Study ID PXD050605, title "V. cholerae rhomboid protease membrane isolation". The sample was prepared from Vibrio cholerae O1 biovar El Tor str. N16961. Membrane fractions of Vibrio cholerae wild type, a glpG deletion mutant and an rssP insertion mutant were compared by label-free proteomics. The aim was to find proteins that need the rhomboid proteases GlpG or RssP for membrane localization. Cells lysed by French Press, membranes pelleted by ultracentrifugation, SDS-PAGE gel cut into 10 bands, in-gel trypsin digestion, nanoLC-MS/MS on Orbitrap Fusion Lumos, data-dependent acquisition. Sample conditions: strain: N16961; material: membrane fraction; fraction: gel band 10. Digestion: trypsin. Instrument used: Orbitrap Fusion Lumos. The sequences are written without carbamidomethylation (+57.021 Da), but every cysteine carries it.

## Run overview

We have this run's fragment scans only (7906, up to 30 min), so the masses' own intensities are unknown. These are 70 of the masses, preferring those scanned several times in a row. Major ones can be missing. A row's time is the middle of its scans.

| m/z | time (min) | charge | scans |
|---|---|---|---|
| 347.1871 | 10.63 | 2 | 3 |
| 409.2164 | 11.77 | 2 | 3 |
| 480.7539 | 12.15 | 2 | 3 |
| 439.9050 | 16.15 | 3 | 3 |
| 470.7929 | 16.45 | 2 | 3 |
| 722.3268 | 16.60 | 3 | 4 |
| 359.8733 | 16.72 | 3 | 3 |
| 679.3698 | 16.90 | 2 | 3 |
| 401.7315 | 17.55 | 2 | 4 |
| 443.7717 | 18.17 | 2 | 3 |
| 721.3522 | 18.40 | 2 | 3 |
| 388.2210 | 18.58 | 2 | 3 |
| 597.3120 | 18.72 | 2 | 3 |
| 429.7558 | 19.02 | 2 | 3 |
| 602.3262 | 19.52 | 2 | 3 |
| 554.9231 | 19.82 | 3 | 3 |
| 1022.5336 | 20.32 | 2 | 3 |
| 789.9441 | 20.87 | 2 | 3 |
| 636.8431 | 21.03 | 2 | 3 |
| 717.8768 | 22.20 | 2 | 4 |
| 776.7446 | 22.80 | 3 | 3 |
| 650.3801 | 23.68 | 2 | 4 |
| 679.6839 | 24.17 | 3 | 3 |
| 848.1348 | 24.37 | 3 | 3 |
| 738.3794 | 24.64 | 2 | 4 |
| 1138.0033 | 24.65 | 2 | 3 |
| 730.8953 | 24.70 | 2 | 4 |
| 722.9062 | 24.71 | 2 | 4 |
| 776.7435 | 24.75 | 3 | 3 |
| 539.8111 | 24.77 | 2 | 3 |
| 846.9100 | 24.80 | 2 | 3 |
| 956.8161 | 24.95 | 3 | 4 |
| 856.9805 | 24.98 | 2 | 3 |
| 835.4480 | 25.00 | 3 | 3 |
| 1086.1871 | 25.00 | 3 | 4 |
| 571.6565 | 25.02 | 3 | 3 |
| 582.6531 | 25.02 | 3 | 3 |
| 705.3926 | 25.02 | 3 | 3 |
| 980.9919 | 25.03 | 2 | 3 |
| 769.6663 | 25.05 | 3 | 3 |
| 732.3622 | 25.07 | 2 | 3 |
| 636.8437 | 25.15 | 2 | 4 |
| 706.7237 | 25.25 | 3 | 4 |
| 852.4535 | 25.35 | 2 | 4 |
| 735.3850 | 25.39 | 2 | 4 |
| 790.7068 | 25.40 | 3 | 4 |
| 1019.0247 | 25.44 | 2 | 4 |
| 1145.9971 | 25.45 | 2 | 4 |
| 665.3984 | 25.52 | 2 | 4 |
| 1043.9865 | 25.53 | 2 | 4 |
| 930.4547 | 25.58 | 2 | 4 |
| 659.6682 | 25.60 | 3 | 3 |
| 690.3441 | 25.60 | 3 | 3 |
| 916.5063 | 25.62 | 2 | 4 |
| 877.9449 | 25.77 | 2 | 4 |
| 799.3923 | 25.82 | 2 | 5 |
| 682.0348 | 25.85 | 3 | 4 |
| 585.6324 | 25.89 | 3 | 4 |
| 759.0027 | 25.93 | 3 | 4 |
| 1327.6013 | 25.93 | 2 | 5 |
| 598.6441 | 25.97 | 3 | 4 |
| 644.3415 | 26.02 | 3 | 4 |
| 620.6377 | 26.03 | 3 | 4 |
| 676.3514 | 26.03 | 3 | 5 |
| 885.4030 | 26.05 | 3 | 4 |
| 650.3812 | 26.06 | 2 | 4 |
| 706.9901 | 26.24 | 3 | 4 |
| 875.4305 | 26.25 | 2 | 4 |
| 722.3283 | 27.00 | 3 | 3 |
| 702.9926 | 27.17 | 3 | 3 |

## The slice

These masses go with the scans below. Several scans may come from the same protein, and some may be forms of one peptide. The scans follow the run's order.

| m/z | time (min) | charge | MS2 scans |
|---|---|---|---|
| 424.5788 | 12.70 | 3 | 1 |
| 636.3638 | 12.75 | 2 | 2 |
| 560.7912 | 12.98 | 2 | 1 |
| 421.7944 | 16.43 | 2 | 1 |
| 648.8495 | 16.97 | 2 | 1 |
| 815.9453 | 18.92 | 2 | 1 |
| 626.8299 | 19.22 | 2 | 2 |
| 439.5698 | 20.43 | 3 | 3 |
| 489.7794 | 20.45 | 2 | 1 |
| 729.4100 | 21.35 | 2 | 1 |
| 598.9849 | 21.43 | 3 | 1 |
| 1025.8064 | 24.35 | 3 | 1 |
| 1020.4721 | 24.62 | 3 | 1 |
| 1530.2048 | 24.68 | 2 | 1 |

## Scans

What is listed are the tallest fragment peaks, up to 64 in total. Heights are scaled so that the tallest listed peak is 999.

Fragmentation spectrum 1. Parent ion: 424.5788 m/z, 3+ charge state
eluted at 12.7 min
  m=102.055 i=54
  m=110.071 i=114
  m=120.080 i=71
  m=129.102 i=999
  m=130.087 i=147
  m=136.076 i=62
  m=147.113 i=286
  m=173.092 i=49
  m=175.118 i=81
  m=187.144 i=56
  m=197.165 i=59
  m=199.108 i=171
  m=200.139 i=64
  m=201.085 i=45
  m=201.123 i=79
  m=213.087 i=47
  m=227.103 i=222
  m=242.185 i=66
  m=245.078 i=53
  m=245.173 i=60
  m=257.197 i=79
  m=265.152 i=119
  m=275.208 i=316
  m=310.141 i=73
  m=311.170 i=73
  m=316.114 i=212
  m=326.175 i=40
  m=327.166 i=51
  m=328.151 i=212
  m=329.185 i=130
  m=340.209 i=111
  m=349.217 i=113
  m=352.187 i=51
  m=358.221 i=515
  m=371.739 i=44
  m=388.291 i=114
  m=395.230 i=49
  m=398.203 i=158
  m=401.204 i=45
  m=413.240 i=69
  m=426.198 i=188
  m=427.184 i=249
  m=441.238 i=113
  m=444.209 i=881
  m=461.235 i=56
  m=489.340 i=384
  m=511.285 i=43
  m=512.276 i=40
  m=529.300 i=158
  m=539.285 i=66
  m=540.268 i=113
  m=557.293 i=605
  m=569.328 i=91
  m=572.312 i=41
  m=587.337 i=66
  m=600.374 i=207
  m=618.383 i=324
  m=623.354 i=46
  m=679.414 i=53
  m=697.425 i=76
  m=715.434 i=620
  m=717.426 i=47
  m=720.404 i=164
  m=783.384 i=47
Interpretation: KAEDIPETIKK
Estimated confidence: near certain
Peak labels:
| m/z | ion |
|---|---|
| 147.11 | y1 |
| 275.21 | y2 |
| 388.29 | y3 |
| 489.34 | y4 |
| 245.17 | y4^2+ |
| 618.38 | y5 |
| 715.43 | y6 |
| 358.22 | y6^2+ |
| 572.31 | y10^2+ |
| 200.14 | b2 |
| 329.19 | b3 |
| 444.21 | b4 |
| 557.29 | b5 |
| 783.38 | b7 |
| 129.10 | y1-18 |
| 130.09 | y1-17 |
| 257.20 | y2-18 |
| 600.37 | y5-18 |
| 697.43 | y6-18 |
| 349.22 | y6-18^2+ |
| 311.17 | b3-18 |
| 426.20 | b4-18 |
| 427.18 | b4-17 |
| 539.29 | b5-18 |
| 540.27 | b5-17 |
| 529.30 | a5 |
| 173.09 | AE-28 internal |
| 199.11 | PE-28 internal |
| 201.09 | AE internal |
| 227.10 | PE internal |
| 242.19 | IK internal |
| 245.08 | ED internal |
| 310.14 | PET-18 internal |
| 316.11 | AED internal |
| 328.15 | PET internal |
| 569.33 | PETIK internal |
| 102.06 | immonium E |

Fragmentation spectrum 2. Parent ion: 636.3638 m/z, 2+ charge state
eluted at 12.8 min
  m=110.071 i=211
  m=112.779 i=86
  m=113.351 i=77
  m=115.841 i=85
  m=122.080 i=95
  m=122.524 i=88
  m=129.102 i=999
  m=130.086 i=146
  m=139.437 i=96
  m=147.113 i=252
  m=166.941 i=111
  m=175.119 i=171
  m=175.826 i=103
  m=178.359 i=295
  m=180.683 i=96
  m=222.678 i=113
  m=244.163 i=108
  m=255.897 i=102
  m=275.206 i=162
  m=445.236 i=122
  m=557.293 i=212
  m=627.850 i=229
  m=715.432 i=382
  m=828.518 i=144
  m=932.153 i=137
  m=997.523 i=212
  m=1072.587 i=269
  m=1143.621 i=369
The same neutral mass as scan 1, at another charge and at about the same time. Shared peaks include that scan's b5, y1, y2 and y6.
Interpretation: KAEDIPETIKK
Estimated confidence: near certain
Peak labels:
| m/z | ion |
|---|---|
| 147.11 | y1 |
| 275.21 | y2 |
| 715.43 | y6 |
| 828.52 | y7 |
| 1072.59 | y9 |
| 1143.62 | y10 |
| 557.29 | b5 |
| 997.52 | b9 |
| 129.10 | y1-18 |
| 130.09 | y1-17 |
| 627.85 | precursor-17^2+ |

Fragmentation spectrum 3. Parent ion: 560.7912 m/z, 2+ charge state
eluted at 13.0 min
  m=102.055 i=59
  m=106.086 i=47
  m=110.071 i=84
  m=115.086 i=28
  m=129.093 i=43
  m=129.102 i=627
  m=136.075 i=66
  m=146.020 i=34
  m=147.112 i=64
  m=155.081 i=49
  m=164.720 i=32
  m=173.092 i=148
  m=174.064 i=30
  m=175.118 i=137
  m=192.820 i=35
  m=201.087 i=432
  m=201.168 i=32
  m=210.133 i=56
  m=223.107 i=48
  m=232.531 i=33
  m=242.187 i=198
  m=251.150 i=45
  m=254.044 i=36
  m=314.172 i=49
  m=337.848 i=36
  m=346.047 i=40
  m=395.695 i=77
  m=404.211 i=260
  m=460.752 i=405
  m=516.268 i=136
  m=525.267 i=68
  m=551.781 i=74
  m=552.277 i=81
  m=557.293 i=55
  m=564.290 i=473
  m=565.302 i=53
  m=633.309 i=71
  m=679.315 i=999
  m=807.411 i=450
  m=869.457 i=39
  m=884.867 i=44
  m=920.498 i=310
Interpretation: AELKDNQFR
Estimated confidence: near certain
Peak labels:
| m/z | ion |
|---|---|
| 175.12 | y1 |
| 564.29 | y4 |
| 679.32 | y5 |
| 807.41 | y6 |
| 404.21 | y6^2+ |
| 920.50 | y7 |
| 460.75 | y7^2+ |
| 525.27 | y8^2+ |
| 201.09 | b2 |
| 314.17 | b3 |
| 557.29 | b5 |
| 395.70 | y6-17^2+ |
| 516.27 | y8-18^2+ |
| 173.09 | a2 |
| 551.78 | precursor-18^2+ |
| 552.28 | precursor-17^2+ |
| 242.19 | LK internal |
| 102.06 | immonium E |

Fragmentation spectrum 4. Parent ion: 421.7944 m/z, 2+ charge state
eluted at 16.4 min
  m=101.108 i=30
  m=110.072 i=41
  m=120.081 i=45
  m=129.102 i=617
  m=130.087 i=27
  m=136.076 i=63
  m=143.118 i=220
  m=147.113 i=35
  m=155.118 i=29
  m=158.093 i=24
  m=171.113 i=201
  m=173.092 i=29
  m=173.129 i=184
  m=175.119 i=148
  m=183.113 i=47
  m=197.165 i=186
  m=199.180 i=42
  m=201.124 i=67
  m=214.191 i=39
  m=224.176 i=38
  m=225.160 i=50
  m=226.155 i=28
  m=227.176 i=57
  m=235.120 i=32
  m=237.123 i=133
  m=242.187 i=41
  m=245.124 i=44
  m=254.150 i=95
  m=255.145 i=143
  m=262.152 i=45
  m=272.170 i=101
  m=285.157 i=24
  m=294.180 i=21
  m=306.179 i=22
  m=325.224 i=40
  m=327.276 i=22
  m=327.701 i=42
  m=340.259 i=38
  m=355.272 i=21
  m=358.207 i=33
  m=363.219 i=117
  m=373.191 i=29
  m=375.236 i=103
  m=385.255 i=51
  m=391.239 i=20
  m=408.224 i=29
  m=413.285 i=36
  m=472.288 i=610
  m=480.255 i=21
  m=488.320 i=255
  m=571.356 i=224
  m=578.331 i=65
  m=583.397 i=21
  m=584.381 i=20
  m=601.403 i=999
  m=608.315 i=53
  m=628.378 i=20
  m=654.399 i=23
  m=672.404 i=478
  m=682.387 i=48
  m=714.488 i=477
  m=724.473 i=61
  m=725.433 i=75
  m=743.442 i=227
Interpretation: KILLISR
Estimated confidence: near certain
Peak labels:
| m/z | ion |
|---|---|
| 175.12 | y1 |
| 262.15 | y2 |
| 375.24 | y3 |
| 488.32 | y4 |
| 601.40 | y5 |
| 714.49 | y6 |
| 242.19 | b2 |
| 355.27 | b3 |
| 158.09 | y1-17 |
| 245.12 | y2-17 |
| 358.21 | y3-17 |
| 583.40 | y5-18 |
| 584.38 | y5-17 |
| 224.18 | b2-18 |
| 225.16 | b2-17 |
| 101.11 | a1 |
| 214.19 | a2 |
| 327.28 | a3 |
| 413.29 | precursor-17^2+ |
| 340.26 | ILL internal |

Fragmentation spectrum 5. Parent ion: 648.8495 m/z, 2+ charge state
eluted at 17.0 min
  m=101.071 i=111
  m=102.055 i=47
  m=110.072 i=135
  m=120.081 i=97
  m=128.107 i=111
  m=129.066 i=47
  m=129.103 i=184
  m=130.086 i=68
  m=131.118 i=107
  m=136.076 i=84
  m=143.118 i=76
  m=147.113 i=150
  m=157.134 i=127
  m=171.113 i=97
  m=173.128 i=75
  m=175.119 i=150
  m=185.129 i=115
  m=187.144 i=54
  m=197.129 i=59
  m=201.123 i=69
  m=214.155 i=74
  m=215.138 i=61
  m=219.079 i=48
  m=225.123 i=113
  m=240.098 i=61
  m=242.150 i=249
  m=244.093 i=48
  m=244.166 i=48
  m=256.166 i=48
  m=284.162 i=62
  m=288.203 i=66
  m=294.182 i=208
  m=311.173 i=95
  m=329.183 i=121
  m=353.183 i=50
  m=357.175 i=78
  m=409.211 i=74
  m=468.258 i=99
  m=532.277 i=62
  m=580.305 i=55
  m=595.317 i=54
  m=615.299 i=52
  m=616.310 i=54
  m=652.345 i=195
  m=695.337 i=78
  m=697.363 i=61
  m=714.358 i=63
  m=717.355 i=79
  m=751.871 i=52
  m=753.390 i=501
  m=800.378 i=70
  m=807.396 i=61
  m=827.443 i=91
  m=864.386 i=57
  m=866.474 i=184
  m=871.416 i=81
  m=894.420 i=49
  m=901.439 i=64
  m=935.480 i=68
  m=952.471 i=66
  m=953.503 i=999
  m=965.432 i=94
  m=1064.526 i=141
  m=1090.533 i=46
Interpretation: LGADLIVM[Oxidation]PSHK
Estimated confidence: near certain
Peak labels:
| m/z | ion |
|---|---|
| 147.11 | y1 |
| 468.26 | y4 |
| 615.30 | y5 |
| 714.36 | y6 |
| 827.44 | y7 |
| 171.11 | b2 |
| 242.15 | b3 |
| 357.18 | b4 |
| 129.10 | y1-18 |
| 130.09 | y1-17 |
| 143.12 | a2 |
| 214.16 | a3 |
| 329.18 | a4 |
| 110.07 | immonium H |

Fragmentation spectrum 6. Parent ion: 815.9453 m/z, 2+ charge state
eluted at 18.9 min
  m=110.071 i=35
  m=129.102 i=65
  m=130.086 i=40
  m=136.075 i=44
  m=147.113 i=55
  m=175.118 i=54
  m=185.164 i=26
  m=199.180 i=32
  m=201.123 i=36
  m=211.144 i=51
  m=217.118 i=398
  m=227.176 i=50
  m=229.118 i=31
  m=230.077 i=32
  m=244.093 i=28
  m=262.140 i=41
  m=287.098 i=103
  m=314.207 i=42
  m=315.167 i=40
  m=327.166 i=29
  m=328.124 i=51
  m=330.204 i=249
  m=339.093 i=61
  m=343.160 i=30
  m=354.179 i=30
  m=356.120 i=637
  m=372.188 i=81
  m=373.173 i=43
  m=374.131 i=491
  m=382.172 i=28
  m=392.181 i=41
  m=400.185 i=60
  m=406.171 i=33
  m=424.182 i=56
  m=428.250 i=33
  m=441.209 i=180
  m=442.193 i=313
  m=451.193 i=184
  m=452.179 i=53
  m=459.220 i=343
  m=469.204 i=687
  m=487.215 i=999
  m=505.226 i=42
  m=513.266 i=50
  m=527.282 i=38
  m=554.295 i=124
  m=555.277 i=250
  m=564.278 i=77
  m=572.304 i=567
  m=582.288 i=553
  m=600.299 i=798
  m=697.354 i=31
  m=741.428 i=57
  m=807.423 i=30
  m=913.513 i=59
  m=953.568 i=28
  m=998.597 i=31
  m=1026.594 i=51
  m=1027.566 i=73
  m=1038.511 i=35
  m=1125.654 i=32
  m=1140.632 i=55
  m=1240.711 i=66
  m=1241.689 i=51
Interpretation: LRVSVADTALVDQDK at M+1
Estimated confidence: very likely
Peak labels:
| m/z | ion |
|---|---|
| 147.11 | y1 |
| 262.14 | y2 |
| 505.23 | y4 |
| 741.43 | b7 |
| 913.51 | b9 |
| 1026.59 | b10 |
| 129.10 | y1-18 |
| 130.09 | y1-17 |
| 372.19 | y3-18 |
| 373.17 | y3-17 |
| 487.22 | y4-18 |
| 998.60 | a10 |

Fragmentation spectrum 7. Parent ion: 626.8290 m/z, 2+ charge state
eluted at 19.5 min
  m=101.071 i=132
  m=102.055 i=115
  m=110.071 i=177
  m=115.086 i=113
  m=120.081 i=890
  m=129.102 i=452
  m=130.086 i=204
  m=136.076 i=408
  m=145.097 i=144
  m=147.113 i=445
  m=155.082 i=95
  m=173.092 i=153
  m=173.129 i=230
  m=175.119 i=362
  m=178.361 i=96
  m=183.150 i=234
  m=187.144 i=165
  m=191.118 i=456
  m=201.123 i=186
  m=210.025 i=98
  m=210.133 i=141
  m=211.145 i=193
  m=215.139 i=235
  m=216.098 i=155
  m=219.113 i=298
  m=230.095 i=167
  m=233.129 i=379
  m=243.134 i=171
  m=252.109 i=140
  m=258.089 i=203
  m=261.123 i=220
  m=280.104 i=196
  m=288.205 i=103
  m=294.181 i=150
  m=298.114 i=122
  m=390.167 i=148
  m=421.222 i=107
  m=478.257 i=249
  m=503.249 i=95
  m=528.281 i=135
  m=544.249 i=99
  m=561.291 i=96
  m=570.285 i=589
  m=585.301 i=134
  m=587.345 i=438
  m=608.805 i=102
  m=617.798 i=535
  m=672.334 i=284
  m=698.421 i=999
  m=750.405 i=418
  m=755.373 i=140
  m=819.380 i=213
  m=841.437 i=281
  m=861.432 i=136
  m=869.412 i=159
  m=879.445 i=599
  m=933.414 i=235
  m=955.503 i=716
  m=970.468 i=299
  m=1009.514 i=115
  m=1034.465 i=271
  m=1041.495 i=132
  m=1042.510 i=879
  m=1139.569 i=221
Interpretation: LPYEYPETIK
Estimated confidence: near certain
Peak labels:
| m/z | ion |
|---|---|
| 147.11 | y1 |
| 587.35 | y5 |
| 750.41 | y6 |
| 879.45 | y7 |
| 1042.51 | y8 |
| 1139.57 | y9 |
| 570.29 | y9^2+ |
| 211.15 | b2 |
| 503.25 | b4 |
| 129.10 | y1-18 |
| 130.09 | y1-17 |
| 861.43 | y7-18 |
| 183.15 | a2 |
| 390.17 | PYE internal |
| 102.06 | immonium E |
| 136.08 | immonium Y |

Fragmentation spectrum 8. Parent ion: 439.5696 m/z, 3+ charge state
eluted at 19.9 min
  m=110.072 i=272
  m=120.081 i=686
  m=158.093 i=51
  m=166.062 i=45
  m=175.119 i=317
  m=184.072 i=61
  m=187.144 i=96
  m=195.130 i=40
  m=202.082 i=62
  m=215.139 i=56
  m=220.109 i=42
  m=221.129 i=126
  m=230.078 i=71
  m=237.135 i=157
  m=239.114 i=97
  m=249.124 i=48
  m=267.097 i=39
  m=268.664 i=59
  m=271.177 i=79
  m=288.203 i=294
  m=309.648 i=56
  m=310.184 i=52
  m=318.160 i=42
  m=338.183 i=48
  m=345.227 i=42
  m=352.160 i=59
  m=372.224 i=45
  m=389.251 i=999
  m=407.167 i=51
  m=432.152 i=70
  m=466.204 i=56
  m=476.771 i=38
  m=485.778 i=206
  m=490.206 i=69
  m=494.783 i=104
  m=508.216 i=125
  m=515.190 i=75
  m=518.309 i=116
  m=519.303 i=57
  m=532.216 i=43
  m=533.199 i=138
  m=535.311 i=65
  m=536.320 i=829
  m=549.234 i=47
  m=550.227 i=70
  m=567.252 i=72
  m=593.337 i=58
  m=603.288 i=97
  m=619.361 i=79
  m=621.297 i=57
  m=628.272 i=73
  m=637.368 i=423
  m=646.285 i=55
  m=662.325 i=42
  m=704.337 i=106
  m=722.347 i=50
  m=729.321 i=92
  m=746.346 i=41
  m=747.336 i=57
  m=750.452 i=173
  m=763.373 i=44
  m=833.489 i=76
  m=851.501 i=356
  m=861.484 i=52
Interpretation: NDVHTLTFTLR
Estimated confidence: near certain
Peak labels:
| m/z | ion |
|---|---|
| 175.12 | y1 |
| 288.20 | y2 |
| 389.25 | y3 |
| 195.13 | y3^2+ |
| 536.32 | y4 |
| 268.66 | y4^2+ |
| 637.37 | y5 |
| 750.45 | y6 |
| 851.50 | y7 |
| 494.78 | y8^2+ |
| 230.08 | b2 |
| 466.20 | b4 |
| 567.25 | b5 |
| 158.09 | y1-17 |
| 271.18 | y2-17 |
| 372.22 | y3-17 |
| 518.31 | y4-18 |
| 619.36 | y5-18 |
| 310.18 | y5-18^2+ |
| 833.49 | y7-18 |
| 485.78 | y8-18^2+ |
| 535.31 | y9-18^2+ |
| 550.23 | b5-17 |
| 662.33 | b6-18 |
| 763.37 | b7-18 |
| 202.08 | a2 |
| 187.14 | TL-28 internal |
| 215.14 | TL internal |
| 221.13 | TF-28 internal |
| 237.14 | VH internal |
| 239.11 | HT internal |
| 249.12 | TF internal |
| 338.18 | VHT internal |
| 352.16 | DVH internal |
| 110.07 | immonium H |
| 120.08 | immonium F |

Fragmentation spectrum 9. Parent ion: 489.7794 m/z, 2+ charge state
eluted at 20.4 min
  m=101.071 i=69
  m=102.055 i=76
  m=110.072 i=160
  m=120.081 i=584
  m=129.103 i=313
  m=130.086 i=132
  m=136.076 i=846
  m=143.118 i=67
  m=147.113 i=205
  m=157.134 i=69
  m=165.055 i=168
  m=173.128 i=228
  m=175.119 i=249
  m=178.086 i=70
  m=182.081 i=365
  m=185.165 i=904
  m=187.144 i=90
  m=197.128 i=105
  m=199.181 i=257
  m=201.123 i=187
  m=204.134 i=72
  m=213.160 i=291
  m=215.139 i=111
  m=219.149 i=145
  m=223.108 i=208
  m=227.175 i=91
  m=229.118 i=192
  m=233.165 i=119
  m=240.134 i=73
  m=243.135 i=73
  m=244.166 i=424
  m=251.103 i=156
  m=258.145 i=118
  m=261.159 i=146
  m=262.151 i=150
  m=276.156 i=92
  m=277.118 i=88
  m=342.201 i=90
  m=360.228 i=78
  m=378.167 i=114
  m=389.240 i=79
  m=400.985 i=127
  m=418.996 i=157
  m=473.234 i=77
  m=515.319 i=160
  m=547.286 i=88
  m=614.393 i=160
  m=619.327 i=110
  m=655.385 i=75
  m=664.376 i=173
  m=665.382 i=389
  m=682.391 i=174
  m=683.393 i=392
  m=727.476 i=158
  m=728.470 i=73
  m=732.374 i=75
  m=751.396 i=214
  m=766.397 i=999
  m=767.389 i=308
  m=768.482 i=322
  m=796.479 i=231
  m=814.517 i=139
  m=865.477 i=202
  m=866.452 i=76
Interpretation: LVFETLEK
Estimated confidence: near certain
Peak labels:
| m/z | ion |
|---|---|
| 147.11 | y1 |
| 276.16 | y2 |
| 389.24 | y3 |
| 619.33 | y5 |
| 766.40 | y6 |
| 865.48 | y7 |
| 213.16 | b2 |
| 360.23 | b3 |
| 129.10 | y1-18 |
| 130.09 | y1-17 |
| 258.15 | y2-18 |
| 185.17 | a2 |
| 378.17 | FET internal |
| 102.06 | immonium E |
| 120.08 | immonium F |

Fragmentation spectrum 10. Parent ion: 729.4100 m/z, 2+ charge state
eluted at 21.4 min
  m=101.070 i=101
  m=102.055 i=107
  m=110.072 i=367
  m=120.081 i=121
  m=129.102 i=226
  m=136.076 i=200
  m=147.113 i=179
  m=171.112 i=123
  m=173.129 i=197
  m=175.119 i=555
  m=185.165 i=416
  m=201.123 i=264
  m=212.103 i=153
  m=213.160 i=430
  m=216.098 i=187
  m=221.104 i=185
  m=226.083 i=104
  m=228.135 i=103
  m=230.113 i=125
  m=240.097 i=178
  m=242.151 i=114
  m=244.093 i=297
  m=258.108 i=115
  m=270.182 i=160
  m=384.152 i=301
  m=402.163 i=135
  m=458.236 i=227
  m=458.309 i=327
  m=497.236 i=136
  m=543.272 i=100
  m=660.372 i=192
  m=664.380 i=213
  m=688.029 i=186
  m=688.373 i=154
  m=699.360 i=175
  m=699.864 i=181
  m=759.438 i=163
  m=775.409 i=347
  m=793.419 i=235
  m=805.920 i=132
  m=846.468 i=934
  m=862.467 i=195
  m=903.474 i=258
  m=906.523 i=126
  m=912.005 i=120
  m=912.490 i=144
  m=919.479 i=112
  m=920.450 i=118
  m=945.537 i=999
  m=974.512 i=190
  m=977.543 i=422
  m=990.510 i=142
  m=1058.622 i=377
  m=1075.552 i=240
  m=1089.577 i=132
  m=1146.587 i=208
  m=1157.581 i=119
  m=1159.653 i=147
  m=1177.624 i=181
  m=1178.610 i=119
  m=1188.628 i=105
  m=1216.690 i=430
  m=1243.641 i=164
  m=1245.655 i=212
Interpretation: IVVATAQGFLPADR
Estimated confidence: near certain
Peak labels:
| m/z | ion |
|---|---|
| 175.12 | y1 |
| 458.24 | y4 |
| 775.41 | y7 |
| 903.47 | y8 |
| 974.51 | y9 |
| 1075.55 | y10 |
| 1146.59 | y11 |
| 1245.66 | y12 |
| 213.16 | b2 |
| 185.17 | a2 |
| 270.18 | VVA internal |
| 101.07 | immonium Q |
| 120.08 | immonium F |
Likely co-fragmented peptide: NEGTIVSVSDGIIR/2 at m/z 730.39, with b2 244.09, b4 402.16, y4 458.31, y7 759.44, y8 846.47, y9 945.54, y10 1058.62, y12 1216.69

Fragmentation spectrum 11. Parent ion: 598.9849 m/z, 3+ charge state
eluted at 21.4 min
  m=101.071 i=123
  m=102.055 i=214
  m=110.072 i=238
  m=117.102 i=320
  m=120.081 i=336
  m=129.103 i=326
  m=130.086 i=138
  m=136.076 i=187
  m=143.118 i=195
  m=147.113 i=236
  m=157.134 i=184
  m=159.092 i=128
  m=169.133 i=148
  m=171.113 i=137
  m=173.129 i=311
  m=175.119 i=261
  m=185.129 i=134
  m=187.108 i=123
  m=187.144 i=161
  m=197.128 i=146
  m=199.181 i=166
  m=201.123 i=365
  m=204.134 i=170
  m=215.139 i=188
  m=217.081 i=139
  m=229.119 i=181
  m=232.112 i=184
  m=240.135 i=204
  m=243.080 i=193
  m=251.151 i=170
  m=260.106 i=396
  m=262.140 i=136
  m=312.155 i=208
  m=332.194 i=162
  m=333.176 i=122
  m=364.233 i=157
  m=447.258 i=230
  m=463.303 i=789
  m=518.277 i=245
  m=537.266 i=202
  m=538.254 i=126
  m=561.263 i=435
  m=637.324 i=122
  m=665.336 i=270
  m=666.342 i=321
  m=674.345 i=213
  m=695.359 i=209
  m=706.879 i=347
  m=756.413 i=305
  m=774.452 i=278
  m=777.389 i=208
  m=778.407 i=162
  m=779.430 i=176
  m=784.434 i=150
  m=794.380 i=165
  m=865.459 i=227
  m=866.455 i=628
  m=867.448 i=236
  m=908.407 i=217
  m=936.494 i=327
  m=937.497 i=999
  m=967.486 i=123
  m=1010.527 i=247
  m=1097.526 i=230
Interpretation: HILVPVDLNEQGFADK
Estimated confidence: near certain
Peak labels:
| m/z | ion |
|---|---|
| 147.11 | y1 |
| 262.14 | y2 |
| 333.18 | y3 |
| 537.27 | y5 |
| 665.34 | y6 |
| 794.38 | y7 |
| 908.41 | y8 |
| 251.15 | b2 |
| 364.23 | b3 |
| 463.30 | b4 |
| 774.45 | b7 |
| 129.10 | y1-18 |
| 130.09 | y1-17 |
| 232.11 | y4-17^2+ |
| 312.16 | PVD internal |
| 101.07 | immonium Q |
| 102.06 | immonium E |
| 110.07 | immonium H |
| 120.08 | immonium F |

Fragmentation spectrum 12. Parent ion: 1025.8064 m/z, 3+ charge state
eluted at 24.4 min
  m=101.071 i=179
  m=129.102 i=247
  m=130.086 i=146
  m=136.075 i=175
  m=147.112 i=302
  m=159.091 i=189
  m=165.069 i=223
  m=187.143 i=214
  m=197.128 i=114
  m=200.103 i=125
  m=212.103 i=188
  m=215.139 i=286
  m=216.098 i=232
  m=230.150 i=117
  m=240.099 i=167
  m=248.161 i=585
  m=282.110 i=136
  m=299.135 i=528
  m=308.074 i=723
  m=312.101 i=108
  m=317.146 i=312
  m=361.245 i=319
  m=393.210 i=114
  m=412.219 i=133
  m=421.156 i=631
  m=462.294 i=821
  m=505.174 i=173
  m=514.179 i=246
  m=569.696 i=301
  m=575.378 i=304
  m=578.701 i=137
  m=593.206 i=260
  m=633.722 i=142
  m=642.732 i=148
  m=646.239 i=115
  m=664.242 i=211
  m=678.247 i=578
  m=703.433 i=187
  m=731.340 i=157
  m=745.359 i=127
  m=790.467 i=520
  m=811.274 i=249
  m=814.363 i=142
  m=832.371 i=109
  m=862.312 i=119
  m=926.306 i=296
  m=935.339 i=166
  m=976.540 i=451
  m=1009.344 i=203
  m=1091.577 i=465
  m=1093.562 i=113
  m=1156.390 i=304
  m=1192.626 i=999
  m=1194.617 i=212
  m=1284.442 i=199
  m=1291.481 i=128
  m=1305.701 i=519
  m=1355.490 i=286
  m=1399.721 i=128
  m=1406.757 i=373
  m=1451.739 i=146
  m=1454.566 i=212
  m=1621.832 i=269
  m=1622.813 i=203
Interpretation: M[Oxidation]CIGDAM[Oxidation]DTEQAVSQTLTDWSQITLTK
Estimated confidence: near certain
Peak labels:
| m/z | ion |
|---|---|
| 147.11 | y1 |
| 248.16 | y2 |
| 361.25 | y3 |
| 462.29 | y4 |
| 575.38 | y5 |
| 703.43 | y6 |
| 790.47 | y7 |
| 976.54 | y8 |
| 1091.58 | y9 |
| 1192.63 | y10 |
| 1305.70 | y11 |
| 1406.76 | y12 |
| 1621.83 | y14 |
| 308.07 | b2 |
| 421.16 | b3 |
| 593.21 | b5 |
| 664.24 | b6 |
| 811.27 | b7 |
| 926.31 | b8 |
| 1156.39 | b10 |
| 1284.44 | b11 |
| 1355.49 | b12 |
| 1454.57 | b13 |
| 129.10 | y1-18 |
| 130.09 | y1-17 |
| 230.15 | y2-18 |
| 646.24 | b6-18 |
| 862.31 | b8-64 |
| 1009.34 | b9-18 |
| 187.14 | TL-28 internal |
| 197.13 | TL-18 internal |
| 200.10 | QA internal |
| 215.14 | TL internal |
| 216.10 | SQ internal |
| 299.14 | SQT-18 internal |
| 317.15 | SQT internal |
| 101.07 | immonium Q |
| 159.09 | immonium W |

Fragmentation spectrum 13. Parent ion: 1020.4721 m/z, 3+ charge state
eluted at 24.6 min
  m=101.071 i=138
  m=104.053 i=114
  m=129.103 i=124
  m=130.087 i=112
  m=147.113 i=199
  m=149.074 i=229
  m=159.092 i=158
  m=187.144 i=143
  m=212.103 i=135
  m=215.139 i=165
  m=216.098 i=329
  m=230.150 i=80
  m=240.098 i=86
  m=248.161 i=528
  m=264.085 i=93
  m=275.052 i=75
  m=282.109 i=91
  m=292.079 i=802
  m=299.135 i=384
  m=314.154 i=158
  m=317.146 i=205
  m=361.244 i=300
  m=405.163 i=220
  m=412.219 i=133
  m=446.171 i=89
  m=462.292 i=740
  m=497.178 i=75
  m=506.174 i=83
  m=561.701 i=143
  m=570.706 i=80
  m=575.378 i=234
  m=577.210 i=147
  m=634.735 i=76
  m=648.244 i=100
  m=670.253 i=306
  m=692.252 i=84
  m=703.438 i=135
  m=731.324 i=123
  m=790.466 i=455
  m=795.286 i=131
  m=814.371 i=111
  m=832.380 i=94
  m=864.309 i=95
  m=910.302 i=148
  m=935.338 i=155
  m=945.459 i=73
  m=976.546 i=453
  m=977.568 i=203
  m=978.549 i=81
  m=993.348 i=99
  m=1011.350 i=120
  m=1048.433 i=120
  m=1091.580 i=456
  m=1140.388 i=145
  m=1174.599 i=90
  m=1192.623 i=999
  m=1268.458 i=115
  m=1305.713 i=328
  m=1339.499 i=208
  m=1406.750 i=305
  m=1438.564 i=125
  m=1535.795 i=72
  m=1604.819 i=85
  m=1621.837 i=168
Relative to scan 12, the neutral mass is about 16.00 Da lighter. Recurring here: scan 12's y6, y7, y8, y9, y10, y11, y12 and y14. Moved by the same mass: scan 12's b2 to 292.08, b3 to 405.16, b5 to 577.21, b6 to 648.24, b7 to 795.29.
Interpretation: MCIGDAM[Oxidation]DTEQAVSQTLTDWSQITLTK
Estimated confidence: near certain
Peak labels:
| m/z | ion |
|---|---|
| 147.11 | y1 |
| 248.16 | y2 |
| 361.24 | y3 |
| 462.29 | y4 |
| 575.38 | y5 |
| 703.44 | y6 |
| 790.47 | y7 |
| 976.55 | y8 |
| 1091.58 | y9 |
| 1192.62 | y10 |
| 1305.71 | y11 |
| 1406.75 | y12 |
| 1621.84 | y14 |
| 292.08 | b2 |
| 405.16 | b3 |
| 577.21 | b5 |
| 648.24 | b6 |
| 795.29 | b7 |
| 910.30 | b8 |
| 1011.35 | b9 |
| 1140.39 | b10 |
| 1268.46 | b11 |
| 1339.50 | b12 |
| 1438.56 | b13 |
| 129.10 | y1-18 |
| 130.09 | y1-17 |
| 230.15 | y2-18 |
| 1174.60 | y10-18 |
| 1604.82 | y14-17 |
| 993.35 | b9-18 |
| 264.09 | a2 |
| 187.14 | TL-28 internal |
| 215.14 | TL internal |
| 216.10 | SQ internal |
| 299.14 | SQT-18 internal |
| 317.15 | SQT internal |
| 446.17 | CIGD internal |
| 101.07 | immonium Q |
| 104.05 | immonium M |
| 159.09 | immonium W |

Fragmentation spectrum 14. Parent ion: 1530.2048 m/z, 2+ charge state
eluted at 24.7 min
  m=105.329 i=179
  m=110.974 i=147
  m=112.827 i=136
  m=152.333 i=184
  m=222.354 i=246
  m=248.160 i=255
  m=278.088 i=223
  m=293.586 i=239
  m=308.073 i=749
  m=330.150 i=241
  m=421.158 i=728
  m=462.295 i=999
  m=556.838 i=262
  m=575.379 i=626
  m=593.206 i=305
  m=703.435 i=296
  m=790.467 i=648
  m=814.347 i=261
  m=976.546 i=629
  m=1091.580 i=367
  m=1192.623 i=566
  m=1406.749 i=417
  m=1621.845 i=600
The same neutral mass as scan 13, at another charge and at about the same time. A modification may sit on another residue here, which would move the fragments between the two sites. Shared peaks include that scan's y5, y6, y7, y8, y9, y10, y12 and y14.
Interpretation: M[Oxidation]CIGDAMDTEQAVSQTLTDWSQITLTK
Estimated confidence: near certain
Peak labels:
| m/z | ion |
|---|---|
| 248.16 | y2 |
| 462.30 | y4 |
| 575.38 | y5 |
| 703.44 | y6 |
| 790.47 | y7 |
| 976.55 | y8 |
| 1091.58 | y9 |
| 1192.62 | y10 |
| 1406.75 | y12 |
| 1621.85 | y14 |
| 308.07 | b2 |
| 421.16 | b3 |
| 593.21 | b5 |

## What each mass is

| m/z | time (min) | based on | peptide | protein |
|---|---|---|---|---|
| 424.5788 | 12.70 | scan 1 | KAEDIPETIKK | Acetolactate synthase (Q9KP90) |
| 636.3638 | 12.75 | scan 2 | KAEDIPETIKK | Acetolactate synthase (Q9KP90) |
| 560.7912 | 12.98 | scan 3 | AELKDNQFR | Heat shock protein HslJ (Q9KRH9) |
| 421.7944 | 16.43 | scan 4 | KILLISR | Anti-sigma F factor antagonist, putative (Q9KKL6) |
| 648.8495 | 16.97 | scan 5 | LGADLIVM[Oxidation]PSHK | Universal stress protein (Q9KUT7) |
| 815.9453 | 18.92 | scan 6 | LRVSVADTALVDQDK at M+1 | PTS system glucose-specific EIICB component (Q9KQI5) |
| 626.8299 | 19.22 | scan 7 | LPYEYPETIK | Acetolactate synthase (Q9KP90) |
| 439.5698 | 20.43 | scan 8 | NDVHTLTFTLR | Heat shock protein HslJ (Q9KRH9) |
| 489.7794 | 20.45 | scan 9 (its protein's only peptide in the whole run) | LVFETLEK | Transcriptional regulator, AraC/XylS family (Q9KKU9) (rests on one peptide) |
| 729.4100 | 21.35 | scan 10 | IVVATAQGFLPADR | FlgO domain-containing protein (Q9KQ00) |
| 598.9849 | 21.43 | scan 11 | HILVPVDLNEQGFADK | Universal stress protein (Q9KUT7) |
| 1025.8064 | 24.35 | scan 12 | M[Oxidation]CIGDAM[Oxidation]DTEQAVSQTLTDWSQITLTK | Heat shock protein HslJ (Q9KRH9) |
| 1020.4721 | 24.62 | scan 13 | MCIGDAM[Oxidation]DTEQAVSQTLTDWSQITLTK | Heat shock protein HslJ (Q9KRH9) |
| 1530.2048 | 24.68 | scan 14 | M[Oxidation]CIGDAMDTEQAVSQTLTDWSQITLTK | Heat shock protein HslJ (Q9KRH9) |

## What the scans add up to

- Scans 1, 2 and 7: 2 peptides of Acetolactate synthase (VC_2483, Q9KP90). These scans cover residues 135-145 and 173-182 of its 573 residues.
- Scans 3, 8, 12, 13 and 14: 3 peptides of Heat shock protein HslJ (VC_1663, Q9KRH9). These scans cover residues 82-90, 100-126 and 133-143 of its 147 residues.
- Scans 5 and 11: 2 peptides of Universal stress protein (VC_0428, Q9KUT7). These scans cover residues 4-19 and 103-114 of its 145 residues.